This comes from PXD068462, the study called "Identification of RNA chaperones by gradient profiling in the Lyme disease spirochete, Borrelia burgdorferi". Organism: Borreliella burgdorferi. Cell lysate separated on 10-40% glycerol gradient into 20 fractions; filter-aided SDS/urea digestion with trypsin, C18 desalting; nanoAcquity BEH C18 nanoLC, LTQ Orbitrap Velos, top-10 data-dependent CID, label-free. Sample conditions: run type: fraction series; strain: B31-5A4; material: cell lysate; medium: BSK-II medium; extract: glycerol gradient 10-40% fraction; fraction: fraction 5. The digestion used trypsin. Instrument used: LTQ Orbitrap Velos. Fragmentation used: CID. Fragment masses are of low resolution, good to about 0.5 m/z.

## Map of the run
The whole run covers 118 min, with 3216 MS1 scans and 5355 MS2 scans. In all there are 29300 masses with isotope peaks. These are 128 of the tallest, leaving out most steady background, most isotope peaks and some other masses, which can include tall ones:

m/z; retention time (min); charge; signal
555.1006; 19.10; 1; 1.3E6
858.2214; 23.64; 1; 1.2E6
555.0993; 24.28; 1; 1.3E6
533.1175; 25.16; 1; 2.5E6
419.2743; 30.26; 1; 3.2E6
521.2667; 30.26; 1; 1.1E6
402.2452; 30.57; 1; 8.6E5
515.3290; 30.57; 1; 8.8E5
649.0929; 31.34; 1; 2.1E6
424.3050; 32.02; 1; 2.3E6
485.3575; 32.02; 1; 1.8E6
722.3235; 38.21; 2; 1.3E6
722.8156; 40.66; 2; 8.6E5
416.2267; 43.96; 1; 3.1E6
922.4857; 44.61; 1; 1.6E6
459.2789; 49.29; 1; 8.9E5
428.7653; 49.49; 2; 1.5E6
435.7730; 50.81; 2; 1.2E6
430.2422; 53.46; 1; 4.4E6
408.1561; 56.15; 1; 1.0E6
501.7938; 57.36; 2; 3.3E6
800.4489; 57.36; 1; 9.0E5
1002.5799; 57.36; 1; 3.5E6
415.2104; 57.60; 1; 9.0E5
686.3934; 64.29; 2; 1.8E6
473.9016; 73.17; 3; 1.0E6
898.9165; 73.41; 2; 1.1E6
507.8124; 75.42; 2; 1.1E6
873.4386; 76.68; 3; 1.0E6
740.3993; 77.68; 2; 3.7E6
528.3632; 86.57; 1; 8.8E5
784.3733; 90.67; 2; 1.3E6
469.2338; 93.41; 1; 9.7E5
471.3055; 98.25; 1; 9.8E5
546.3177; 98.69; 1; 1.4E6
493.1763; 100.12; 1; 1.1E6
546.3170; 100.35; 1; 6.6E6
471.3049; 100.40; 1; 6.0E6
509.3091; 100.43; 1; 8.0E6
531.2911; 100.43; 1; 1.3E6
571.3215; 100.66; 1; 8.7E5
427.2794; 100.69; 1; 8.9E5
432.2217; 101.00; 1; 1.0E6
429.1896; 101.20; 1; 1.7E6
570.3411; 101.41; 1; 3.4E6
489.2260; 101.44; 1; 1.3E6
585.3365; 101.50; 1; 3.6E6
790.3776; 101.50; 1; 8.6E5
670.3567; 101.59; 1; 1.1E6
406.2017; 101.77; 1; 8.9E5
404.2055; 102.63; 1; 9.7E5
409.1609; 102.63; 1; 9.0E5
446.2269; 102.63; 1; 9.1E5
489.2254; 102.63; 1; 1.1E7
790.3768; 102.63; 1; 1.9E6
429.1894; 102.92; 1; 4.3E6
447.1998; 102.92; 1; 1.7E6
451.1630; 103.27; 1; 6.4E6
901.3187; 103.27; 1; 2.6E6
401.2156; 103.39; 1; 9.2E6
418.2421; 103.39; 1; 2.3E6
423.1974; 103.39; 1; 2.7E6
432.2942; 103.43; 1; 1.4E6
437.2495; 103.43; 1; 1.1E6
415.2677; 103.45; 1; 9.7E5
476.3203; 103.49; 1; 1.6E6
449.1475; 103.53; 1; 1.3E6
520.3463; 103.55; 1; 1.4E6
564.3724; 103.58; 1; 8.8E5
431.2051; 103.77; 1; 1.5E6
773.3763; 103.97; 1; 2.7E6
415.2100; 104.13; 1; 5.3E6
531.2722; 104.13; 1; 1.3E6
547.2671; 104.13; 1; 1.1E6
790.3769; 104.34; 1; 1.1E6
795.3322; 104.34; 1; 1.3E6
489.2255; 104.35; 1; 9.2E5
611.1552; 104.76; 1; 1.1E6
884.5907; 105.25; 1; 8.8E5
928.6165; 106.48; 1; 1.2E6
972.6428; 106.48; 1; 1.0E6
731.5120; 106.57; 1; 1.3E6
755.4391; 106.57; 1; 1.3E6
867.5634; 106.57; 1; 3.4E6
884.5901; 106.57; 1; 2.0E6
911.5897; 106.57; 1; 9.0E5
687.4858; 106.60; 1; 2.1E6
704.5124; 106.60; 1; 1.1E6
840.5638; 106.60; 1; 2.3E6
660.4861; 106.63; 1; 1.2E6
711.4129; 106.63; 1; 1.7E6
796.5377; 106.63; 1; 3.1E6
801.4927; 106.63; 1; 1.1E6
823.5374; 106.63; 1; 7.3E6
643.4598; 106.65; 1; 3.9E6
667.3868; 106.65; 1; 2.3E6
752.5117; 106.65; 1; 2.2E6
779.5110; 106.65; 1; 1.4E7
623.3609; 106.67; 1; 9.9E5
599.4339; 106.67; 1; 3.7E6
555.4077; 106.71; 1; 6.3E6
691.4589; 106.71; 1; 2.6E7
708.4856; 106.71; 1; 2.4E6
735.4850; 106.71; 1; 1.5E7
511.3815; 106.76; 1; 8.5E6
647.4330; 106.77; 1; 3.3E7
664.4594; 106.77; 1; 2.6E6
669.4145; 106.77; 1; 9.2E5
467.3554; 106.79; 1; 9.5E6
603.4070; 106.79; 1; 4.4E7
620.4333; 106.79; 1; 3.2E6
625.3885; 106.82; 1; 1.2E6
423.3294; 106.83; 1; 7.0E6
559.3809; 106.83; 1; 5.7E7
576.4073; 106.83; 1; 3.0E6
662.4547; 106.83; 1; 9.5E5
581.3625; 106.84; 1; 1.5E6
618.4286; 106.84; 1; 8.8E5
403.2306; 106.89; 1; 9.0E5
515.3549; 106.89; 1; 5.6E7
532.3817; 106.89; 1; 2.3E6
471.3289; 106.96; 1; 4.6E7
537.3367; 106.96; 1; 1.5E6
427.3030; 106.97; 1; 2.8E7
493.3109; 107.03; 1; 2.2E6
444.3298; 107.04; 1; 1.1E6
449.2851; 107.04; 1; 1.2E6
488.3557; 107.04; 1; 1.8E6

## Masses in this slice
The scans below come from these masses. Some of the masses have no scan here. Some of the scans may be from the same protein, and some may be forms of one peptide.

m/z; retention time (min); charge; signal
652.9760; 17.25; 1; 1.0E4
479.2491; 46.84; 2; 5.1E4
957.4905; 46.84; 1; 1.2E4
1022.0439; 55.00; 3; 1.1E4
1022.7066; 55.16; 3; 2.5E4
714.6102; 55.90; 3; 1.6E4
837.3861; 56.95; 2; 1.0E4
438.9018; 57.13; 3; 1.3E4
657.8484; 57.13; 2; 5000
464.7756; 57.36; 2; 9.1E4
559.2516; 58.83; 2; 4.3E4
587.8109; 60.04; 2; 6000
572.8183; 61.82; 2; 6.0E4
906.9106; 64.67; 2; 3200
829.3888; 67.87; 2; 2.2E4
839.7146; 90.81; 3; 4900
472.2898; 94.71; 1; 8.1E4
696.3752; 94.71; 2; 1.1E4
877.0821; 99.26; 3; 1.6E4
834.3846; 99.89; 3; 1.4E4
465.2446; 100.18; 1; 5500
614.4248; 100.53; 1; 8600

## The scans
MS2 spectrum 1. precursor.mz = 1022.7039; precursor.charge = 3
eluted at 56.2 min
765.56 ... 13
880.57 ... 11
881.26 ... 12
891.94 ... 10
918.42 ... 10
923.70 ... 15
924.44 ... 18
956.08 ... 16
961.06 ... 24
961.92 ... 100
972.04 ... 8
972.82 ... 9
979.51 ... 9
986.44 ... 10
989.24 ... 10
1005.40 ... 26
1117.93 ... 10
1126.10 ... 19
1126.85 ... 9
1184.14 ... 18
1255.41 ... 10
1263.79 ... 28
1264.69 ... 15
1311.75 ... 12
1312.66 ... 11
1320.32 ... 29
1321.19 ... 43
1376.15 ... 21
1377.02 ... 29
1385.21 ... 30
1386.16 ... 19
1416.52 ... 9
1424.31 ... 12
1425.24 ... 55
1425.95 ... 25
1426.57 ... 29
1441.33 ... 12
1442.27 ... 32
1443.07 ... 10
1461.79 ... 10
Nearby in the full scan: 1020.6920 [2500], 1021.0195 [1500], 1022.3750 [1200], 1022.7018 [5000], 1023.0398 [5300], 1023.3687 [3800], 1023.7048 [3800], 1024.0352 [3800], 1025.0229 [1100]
ID: ALLEN(deam)C(cam)DC(cam)FC(cam)HDEN(deam)ESKC(cam)C(cam)EC(cam)DAK, probability 55%
Fragment annotation:
mz,ion
891.94,y14^2
972.04,y15^2
1320.32,y20^2
1385.21,y21^2
1425.24,b22^2

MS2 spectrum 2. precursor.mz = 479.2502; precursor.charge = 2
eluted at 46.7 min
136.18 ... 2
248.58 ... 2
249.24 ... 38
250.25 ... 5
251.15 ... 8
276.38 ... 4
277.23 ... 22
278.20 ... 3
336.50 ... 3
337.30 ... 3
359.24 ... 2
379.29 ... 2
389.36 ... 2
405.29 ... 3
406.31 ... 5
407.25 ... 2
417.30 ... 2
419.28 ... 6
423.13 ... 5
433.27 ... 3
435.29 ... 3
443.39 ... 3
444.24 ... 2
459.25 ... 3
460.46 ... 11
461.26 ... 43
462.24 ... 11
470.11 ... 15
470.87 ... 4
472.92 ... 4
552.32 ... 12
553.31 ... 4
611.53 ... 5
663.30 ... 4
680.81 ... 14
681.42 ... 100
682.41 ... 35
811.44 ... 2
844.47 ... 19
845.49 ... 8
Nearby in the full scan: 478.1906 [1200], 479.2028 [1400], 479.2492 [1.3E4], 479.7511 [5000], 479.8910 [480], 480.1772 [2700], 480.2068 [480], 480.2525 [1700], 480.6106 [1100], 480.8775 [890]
ID: LYEYIEK, probability 99%
Fragment annotation:
mz,ion
136.18,immonium Y
249.24,a2
277.23,b2
389.36,y3
406.31,b3
470.11,precursor-H2O^2
552.32,y4
553.31,y4 iso1
681.42,y5
811.44,b6
844.47,y6
845.49,y6 iso1

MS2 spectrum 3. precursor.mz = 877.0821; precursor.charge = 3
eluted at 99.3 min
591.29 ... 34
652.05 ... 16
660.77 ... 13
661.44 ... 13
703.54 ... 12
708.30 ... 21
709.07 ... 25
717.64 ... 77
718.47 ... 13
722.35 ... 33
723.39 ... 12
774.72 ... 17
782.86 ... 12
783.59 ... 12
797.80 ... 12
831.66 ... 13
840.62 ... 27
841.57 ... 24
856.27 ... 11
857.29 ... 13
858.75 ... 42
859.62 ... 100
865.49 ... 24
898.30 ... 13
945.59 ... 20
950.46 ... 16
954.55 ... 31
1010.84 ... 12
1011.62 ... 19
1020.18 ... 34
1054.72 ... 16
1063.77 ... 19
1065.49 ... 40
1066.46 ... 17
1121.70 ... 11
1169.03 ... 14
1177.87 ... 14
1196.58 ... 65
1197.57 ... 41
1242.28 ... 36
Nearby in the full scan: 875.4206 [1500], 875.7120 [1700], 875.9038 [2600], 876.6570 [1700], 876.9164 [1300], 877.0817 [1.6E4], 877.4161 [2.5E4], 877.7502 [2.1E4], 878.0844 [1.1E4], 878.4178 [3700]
ID: KLIDTAGDYGTANIMDDIMSDLEK, probability 90%
Fragment annotation:
mz,ion
591.29,y5
652.05,b13-H2O^2
660.77,b13^2
717.64,b14^2
722.35,y6
723.39,y6 iso1
782.86,b15^2
840.62,b16^2
945.59,b18-H2O^2
950.46,y8
954.55,b18^2
1020.18,b19^2
1054.72,b20-H2O^2
1063.77,b20^2
1065.49,y9
1066.46,y9 iso1
1177.87,b22^2
1196.58,y10
1197.57,y10 iso1
1242.28,b23^2

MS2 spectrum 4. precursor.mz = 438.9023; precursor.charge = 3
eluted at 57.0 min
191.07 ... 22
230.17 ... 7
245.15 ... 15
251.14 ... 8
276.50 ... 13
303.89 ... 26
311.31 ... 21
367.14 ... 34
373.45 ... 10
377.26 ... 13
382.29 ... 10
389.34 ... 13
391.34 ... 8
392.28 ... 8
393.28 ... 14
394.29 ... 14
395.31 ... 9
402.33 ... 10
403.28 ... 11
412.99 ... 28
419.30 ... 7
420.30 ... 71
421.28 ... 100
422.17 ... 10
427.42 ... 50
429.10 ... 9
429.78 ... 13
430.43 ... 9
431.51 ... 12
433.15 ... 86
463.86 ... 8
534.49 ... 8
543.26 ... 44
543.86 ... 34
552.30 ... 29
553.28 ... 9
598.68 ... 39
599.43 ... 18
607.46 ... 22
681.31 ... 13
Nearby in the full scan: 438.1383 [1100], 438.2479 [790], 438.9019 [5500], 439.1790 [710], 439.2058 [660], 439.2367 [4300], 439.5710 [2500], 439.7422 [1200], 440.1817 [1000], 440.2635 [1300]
Compared with scan 2, this peptide measures about 357.20 Da heavier. Shared peaks include that scan's y3, y4 and y5.
ID: TQKLYEYIEK, probability 99%
Fragment annotation:
mz,ion
230.17,b2
373.45,b6-H2O^2
382.29,b6^2
389.34,y3
433.15,precursor-H2O^3
463.86,b7^2
543.26,y8^2
552.30,y4
553.28,y4 iso1
607.46,y9^2
681.31,y5

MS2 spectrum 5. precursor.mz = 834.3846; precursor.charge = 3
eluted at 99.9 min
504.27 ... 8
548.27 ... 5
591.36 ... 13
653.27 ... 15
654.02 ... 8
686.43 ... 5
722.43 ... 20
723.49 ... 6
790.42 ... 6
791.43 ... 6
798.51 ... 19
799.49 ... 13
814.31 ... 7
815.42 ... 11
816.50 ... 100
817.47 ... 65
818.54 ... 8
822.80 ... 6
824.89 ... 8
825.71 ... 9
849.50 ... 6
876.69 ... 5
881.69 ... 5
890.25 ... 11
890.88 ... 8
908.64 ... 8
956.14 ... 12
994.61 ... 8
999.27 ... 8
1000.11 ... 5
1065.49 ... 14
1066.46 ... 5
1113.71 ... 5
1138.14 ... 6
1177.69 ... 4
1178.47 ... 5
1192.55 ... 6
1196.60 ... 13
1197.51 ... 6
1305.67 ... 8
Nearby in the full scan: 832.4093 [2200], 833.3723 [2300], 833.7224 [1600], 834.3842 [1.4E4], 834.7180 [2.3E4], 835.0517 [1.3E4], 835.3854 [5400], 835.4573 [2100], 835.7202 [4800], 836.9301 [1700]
Against scan 3, this peptide measures about 128.09 Da lighter. Shared peaks include scan 3's y5, y6, y9 and y10. Moved by the same mass, divided by the ion's charge: that scan's b14^2 to 653.27 (b13^2 here), b18^2 to 890.25 (b17^2 here), b19^2 to 956.14 (b18^2 here), b22^2 to 1113.71 (b21^2 here).
ID: LIDTAGDYGTANIMDDIMSDLEK, probability 99%
Fragment annotation:
mz,ion
504.27,y4
591.36,y5
653.27,b13^2
686.43,b7
722.43,y6
723.49,y6 iso1
798.51,y14^2
824.89,b16-H2O^2
849.50,b8
890.25,b17^2
908.64,y16^2
956.14,b18^2
994.61,y18^2
1065.49,y9
1066.46,y9 iso1
1113.71,b21^2
1138.14,y21^2
1192.55,b12
1196.60,y10
1197.51,y10 iso1
1305.67,b13

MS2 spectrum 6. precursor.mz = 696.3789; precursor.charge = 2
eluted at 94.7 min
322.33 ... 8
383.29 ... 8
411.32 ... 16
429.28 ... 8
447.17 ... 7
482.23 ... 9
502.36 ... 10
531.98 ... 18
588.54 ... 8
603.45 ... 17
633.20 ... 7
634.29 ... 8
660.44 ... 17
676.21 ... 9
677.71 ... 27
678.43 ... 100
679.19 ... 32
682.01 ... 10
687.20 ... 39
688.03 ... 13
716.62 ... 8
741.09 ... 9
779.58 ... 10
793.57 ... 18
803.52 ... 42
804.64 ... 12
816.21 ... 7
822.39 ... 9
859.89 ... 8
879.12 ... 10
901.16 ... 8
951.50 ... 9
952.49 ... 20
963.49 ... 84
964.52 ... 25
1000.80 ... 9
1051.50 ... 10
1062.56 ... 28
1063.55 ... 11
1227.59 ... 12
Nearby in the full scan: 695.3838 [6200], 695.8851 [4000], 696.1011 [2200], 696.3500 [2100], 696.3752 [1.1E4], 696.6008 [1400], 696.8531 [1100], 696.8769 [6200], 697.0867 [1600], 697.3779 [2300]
ID: ESIVC(cam)SLTEILK, probability 99%
Fragment annotation:
mz,ion
411.32,b4-H2O
429.28,b4
482.23,y8^2
502.36,y4
531.98,y9^2
588.54,y10^2
603.45,y5
676.21,b6
687.20,precursor-H2O^2
716.62,y6
803.52,y7
804.64,y7 iso1
963.49,y8
964.52,y8 iso1
1062.56,y9
1063.55,y9 iso1
1227.59,b11-H2O

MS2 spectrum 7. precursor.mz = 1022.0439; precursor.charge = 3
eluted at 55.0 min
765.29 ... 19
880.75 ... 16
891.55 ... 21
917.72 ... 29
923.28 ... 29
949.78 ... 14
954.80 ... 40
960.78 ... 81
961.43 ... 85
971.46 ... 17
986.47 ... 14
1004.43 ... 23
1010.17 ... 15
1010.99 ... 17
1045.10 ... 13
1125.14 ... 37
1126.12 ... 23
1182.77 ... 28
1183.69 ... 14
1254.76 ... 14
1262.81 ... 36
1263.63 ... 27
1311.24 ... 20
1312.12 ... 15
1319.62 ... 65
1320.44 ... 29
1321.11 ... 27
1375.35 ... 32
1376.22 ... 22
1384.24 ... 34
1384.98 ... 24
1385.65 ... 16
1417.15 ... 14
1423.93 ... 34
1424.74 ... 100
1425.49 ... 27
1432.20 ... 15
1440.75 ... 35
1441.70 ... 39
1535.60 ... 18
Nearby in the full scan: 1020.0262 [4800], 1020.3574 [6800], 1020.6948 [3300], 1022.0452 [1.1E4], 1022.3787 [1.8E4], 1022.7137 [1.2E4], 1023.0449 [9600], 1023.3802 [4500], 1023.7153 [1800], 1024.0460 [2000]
ID: ALLENC(cam)DC(cam)FC(cam)HDENESKC(cam)C(cam)EC(cam)DAK, probability 99%
Fragment annotation:
mz,ion
765.29,y12^2 or y6-NH3
891.55,y14^2
923.28,y21^3
949.78,b22^3
954.80,b15^2
960.78,y22^3
971.46,y15^2
1045.10,y16^2
1125.14,y17^2
1182.77,y18^2
1262.81,y19^2
1319.62,y20^2
1384.24,y21^2
1423.93,b22^2
1440.75,y22^2
1535.60,b12

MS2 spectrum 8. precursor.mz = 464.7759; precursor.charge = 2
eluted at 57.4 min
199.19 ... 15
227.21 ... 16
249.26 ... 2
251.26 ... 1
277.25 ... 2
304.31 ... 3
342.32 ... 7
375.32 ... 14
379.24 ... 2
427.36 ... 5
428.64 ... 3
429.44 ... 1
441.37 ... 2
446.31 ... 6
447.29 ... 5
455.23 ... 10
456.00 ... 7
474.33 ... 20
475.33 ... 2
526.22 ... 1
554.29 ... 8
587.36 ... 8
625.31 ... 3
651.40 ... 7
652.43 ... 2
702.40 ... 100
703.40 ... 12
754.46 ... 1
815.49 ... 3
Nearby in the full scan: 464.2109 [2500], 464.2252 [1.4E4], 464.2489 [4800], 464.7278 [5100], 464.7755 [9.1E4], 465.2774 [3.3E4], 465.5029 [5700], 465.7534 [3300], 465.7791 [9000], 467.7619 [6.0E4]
ID: IIDIVAER, probability 99%
Fragment annotation:
mz,ion
199.19,a2
227.21,b2
304.31,y2
342.32,b3
375.32,y3
427.36,a4
455.23,b4
474.33,y4
475.33,y4 iso1
554.29,b5
587.36,y5
625.31,b6
702.40,y6
703.40,y6 iso1
754.46,b7
815.49,y7

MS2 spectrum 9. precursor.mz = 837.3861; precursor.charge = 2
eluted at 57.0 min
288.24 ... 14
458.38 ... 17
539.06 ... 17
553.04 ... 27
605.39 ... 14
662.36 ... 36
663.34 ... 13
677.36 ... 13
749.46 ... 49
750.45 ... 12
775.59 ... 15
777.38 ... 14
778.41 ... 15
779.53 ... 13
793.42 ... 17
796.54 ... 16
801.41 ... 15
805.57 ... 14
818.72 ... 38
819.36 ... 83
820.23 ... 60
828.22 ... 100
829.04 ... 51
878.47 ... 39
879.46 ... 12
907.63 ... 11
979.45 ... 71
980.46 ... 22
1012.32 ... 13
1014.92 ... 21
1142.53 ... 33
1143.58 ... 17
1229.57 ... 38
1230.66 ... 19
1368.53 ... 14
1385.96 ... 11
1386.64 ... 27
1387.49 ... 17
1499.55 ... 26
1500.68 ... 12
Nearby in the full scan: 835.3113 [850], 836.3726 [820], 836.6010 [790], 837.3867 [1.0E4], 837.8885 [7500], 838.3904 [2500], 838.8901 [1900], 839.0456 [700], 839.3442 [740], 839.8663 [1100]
ID: DSELSYTESGM(ox)AVLR, probability 99%
Fragment annotation:
mz,ion
288.24,y2
458.38,y4
605.39,y5
662.36,y6
663.34,y6 iso1
677.36,b6-H2O
749.46,y7
750.45,y7 iso1
778.41,b7-H2O
828.22,precursor-H2O^2
878.47,y8
879.46,y8 iso1
979.45,y9
980.46,y9 iso1
1012.32,b9
1142.53,y10
1143.58,y10 iso1
1229.57,y11
1230.66,y11 iso1
1368.53,b13-H2O
1386.64,b13
1387.49,b13 iso1
1499.55,b14
1500.68,b14 iso1

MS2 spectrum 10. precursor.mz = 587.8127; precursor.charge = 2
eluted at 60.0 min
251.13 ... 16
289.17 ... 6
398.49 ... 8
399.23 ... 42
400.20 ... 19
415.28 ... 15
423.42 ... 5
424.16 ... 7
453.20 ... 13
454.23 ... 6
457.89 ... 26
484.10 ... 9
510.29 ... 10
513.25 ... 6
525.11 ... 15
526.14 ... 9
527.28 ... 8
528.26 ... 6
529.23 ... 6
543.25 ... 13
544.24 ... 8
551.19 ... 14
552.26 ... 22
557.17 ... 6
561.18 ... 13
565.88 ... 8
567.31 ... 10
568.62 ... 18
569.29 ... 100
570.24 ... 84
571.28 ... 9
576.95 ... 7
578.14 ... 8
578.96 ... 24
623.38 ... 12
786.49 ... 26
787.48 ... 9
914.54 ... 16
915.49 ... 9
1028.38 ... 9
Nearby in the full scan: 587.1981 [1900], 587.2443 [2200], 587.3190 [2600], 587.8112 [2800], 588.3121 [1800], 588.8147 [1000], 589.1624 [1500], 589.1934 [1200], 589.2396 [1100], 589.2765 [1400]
ID: MEKYLSYIK, probability 99%
Fragment annotation:
mz,ion
423.42,y3
457.89,y7^2
510.29,y4
513.25,y8-H2O^2
552.26,b4
578.96,precursor-H2O^2
623.38,y5
786.49,y6
787.48,y6 iso1
914.54,y7
1028.38,b8

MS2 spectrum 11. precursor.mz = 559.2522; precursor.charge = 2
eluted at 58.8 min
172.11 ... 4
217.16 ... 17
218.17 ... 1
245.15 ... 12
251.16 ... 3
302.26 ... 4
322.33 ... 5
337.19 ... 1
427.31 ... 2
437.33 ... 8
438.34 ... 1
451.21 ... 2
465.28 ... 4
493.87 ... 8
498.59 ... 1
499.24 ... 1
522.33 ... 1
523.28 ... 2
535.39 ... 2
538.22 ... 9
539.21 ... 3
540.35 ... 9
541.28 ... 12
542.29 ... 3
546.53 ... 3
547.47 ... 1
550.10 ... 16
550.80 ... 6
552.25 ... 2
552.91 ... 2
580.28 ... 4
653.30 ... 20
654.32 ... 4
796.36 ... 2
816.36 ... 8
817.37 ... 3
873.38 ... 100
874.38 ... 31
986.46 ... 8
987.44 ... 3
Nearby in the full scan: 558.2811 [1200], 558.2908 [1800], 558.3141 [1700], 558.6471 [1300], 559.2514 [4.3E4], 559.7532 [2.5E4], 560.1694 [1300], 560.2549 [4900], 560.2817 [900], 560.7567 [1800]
ID: MLGYDSEFR, probability 99%
Fragment annotation:
mz,ion
217.16,a2
245.15,b2
302.26,b3
322.33,y2
451.21,y3
465.28,b4
493.87,y8^2
538.22,y4
539.21,y4 iso1
550.10,precursor-H2O^2
580.28,b5
653.30,y5
654.32,y5 iso1
796.36,b7
816.36,y6
817.37,y6 iso1
873.38,y7
874.38,y7 iso1
986.46,y8
987.44,y8 iso1

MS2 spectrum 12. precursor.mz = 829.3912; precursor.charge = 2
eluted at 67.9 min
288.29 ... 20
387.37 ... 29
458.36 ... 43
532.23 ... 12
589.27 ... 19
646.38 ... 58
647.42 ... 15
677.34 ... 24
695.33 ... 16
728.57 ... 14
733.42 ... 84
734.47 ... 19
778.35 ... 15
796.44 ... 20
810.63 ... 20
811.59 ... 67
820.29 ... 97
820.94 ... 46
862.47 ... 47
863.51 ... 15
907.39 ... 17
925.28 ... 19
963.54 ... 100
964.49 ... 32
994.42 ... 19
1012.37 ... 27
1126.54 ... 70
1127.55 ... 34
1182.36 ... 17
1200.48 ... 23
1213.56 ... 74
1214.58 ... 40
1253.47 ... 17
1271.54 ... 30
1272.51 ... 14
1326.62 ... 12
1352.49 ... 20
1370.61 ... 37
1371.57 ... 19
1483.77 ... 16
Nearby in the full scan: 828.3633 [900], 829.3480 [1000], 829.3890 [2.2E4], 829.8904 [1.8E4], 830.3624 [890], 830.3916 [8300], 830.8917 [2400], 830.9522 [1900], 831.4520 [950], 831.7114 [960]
Compared with scan 9, the neutral mass is about 15.99 Da lighter. Shared peaks include scan 9's b9, y2 and y4. Shifted by that mass: scan 9's b13 to 1370.61, b14 to 1483.77, y5 to 589.27, y6 to 646.38, y7 to 733.42.
ID: DSELSYTESGMAVLR, probability 99%
Fragment annotation:
mz,ion
288.29,y2
387.37,y3
458.36,y4
532.23,b5
589.27,y5
646.38,y6
647.42,y6 iso1
677.34,b6-H2O
695.33,b6
728.57,y13^2
733.42,y7
734.47,y7 iso1
778.35,b7-H2O
796.44,b7
820.29,precursor-H2O^2
862.47,y8
863.51,y8 iso1
907.39,b8-H2O
925.28,b8
963.54,y9
964.49,y9 iso1
994.42,b9-H2O
1012.37,b9
1126.54,y10
1127.55,y10 iso1
1200.48,b11
1213.56,y11
1214.58,y11 iso1
1253.47,b12-H2O
1271.54,b12
1272.51,b12 iso1
1326.62,y12
1352.49,b13-H2O
1370.61,b13
1371.57,b13 iso1
1483.77,b14

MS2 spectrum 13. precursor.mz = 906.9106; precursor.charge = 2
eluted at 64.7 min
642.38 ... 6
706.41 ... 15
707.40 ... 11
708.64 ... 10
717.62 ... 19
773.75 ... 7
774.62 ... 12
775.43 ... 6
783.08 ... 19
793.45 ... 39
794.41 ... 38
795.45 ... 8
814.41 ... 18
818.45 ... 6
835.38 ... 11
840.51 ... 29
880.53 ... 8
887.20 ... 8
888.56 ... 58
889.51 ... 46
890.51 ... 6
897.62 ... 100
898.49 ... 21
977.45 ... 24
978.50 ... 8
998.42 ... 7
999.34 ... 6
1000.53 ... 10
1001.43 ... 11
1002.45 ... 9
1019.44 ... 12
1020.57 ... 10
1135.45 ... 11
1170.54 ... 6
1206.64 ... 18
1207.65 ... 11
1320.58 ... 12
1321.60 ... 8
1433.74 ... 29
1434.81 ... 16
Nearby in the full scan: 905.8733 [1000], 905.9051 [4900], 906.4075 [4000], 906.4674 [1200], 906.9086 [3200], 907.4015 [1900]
ID: KLIDTAGDYGTANIMDD, probability 90%
Fragment annotation:
mz,ion
642.38,b6
783.08,b15^2
814.41,b8
818.45,y8-H2O
840.51,b16^2
897.62,precursor-H2O^2
977.45,b9
978.50,b9 iso1
1135.45,b11
1206.64,b12
1207.65,b12 iso1
1320.58,b13
1321.60,b13 iso1
1433.74,b14
1434.81,b14 iso1

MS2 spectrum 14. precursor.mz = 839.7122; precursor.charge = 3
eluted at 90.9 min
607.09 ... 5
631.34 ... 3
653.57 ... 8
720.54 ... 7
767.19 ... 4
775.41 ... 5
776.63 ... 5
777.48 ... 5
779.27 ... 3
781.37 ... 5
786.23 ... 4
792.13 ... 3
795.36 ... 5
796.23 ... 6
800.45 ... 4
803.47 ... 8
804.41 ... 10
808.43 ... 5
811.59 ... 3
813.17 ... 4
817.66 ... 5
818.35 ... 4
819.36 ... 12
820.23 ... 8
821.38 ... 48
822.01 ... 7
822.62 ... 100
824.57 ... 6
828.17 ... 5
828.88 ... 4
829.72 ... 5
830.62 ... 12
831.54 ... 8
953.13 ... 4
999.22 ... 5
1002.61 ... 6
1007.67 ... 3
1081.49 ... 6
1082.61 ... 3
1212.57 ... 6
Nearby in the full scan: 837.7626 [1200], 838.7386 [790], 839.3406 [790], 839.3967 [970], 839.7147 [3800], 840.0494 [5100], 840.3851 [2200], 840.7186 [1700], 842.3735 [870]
Relative to scan 5, the neutral mass is about 15.98 Da heavier. Shifted by that mass, divided by the ion's charge: scan 5's y9 to 1081.49, y10 to 1212.57, y18^2 to 1002.61.
ID: LIDTAGDYGTANIMDDIM(ox)SDLEK, probability 55% / LIDTAGDYGTANIM(ox)DDIMSDLEK, probability 5%
Fragment annotation, assuming the first:
mz,ion
821.38,a8
1002.61,y18^2
1081.49,y9
1082.61,y9 iso1
1212.57,y10

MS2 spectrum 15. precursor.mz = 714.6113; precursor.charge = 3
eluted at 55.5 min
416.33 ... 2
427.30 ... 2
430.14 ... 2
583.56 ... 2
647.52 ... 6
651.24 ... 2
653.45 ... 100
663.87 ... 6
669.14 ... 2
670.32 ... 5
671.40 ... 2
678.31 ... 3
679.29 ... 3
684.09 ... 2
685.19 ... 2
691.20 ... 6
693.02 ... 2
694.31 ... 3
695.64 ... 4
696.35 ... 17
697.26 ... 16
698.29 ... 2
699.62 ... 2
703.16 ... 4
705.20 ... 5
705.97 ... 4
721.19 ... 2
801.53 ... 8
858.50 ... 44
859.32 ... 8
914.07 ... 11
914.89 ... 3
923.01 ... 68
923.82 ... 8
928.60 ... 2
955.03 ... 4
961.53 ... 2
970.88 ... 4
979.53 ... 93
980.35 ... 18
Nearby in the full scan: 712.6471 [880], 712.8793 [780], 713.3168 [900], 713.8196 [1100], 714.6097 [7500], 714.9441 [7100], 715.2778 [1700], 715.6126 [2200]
Against scan 7, this peptide measures about 922.30 Da lighter. Shared peaks include that scan's b15^2. Shifted by that mass, divided by the ion's charge: that scan's y14^2 to 430.14 (y7^2 here), y17^2 to 663.87 (y10^2 here), y19^2 to 801.53 (y12^2 here), y20^2 to 858.50 (y13^2 here), y21^2 to 923.01 (y14^2 here).
ID: ALLENC(cam)DC(cam)FC(cam)HDEN(deam)ESK, probability 90%
Fragment annotation:
mz,ion
427.30,b4
430.14,y7^2
653.45,y15^3
663.87,y10^2
801.53,y12^2
858.50,y13^2
914.07,y14-H2O^2
923.01,y14^2
955.03,b15^2
979.53,y15^2

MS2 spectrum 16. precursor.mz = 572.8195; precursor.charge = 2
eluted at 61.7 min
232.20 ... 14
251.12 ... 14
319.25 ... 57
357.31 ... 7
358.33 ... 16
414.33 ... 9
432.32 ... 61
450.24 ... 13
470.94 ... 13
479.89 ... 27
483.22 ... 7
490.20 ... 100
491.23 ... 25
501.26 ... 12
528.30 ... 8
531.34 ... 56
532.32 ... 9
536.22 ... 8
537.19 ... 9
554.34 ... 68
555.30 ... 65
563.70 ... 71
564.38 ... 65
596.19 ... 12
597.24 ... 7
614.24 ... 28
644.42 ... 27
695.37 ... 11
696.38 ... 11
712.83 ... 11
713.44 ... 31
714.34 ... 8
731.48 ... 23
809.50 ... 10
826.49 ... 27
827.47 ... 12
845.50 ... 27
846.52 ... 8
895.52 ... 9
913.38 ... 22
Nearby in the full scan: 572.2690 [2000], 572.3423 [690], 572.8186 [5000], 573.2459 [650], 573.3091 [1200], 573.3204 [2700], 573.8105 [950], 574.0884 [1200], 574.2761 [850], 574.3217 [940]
ID: ADINSLVLSGR, probability 99%
Fragment annotation:
mz,ion
232.20,y2
319.25,y3
357.31,y7-H2O^2
432.32,y4
470.94,y9-H2O^2
479.89,y9^2
483.22,b5-H2O
501.26,b5
528.30,y10-H2O^2
531.34,y5
532.32,y5 iso1
563.70,precursor-H2O^2
614.24,b6
644.42,y6
695.37,b7-H2O
713.44,b7
714.34,b7 iso1
731.48,y7
809.50,b8-NH3
826.49,b8
845.50,y8
846.52,y8 iso1
895.52,b9-H2O
913.38,b9

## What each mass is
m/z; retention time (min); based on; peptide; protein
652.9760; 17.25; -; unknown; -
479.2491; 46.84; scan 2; LYEYIEK; napA
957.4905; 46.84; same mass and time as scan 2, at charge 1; LYEYIEK; napA
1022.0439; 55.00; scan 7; ALLENC(cam)DC(cam)FC(cam)HDENESKC(cam)C(cam)EC(cam)DAK; napA
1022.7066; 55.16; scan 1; ALLEN(deam)C(cam)DC(cam)FC(cam)HDEN(deam)ESKC(cam)C(cam)EC(cam)DAK (uncertain); napA, if the peptide is right
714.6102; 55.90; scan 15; ALLENC(cam)DC(cam)FC(cam)HDEN(deam)ESK; napA
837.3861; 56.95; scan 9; DSELSYTESGM(ox)AVLR; ssb
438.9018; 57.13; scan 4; TQKLYEYIEK; napA
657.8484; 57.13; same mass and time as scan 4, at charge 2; TQKLYEYIEK; napA
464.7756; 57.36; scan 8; IIDIVAER; napA
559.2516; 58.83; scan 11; MLGYDSEFR; napA
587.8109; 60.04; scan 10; MEKYLSYIK; napA
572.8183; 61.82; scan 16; ADINSLVLSGR; ssb
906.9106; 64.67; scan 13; KLIDTAGDYGTANIMDD; napA
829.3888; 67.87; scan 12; DSELSYTESGMAVLR; ssb
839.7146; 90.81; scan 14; LIDTAGDYGTANIMDDIM(ox)SDLEK (uncertain); napA, if the peptide is right
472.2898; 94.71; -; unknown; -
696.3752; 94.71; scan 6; ESIVC(cam)SLTEILK; napA
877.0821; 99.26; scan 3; KLIDTAGDYGTANIMDDIMSDLEK; napA
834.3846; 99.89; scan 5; LIDTAGDYGTANIMDDIMSDLEK; napA
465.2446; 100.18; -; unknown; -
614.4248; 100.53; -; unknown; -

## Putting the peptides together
- Scans 2, 3, 4, 5, 6, 7, 8, 10, 11, 13 and 15: 11 peptides of Neutrophil activating protein A (NapA) (napA, O51633). These scans cover residues 1-9, 53-70, 73-81, 107-118, 125-148 and 155-178 of its 178 residues. Scans 1 and 14 may belong here too.
- Scans 9, 12 and 16: 2 peptides of Single-stranded DNA-binding protein (ssb, O51141). These scans cover residues 2-12 and 16-30 of its 149 residues.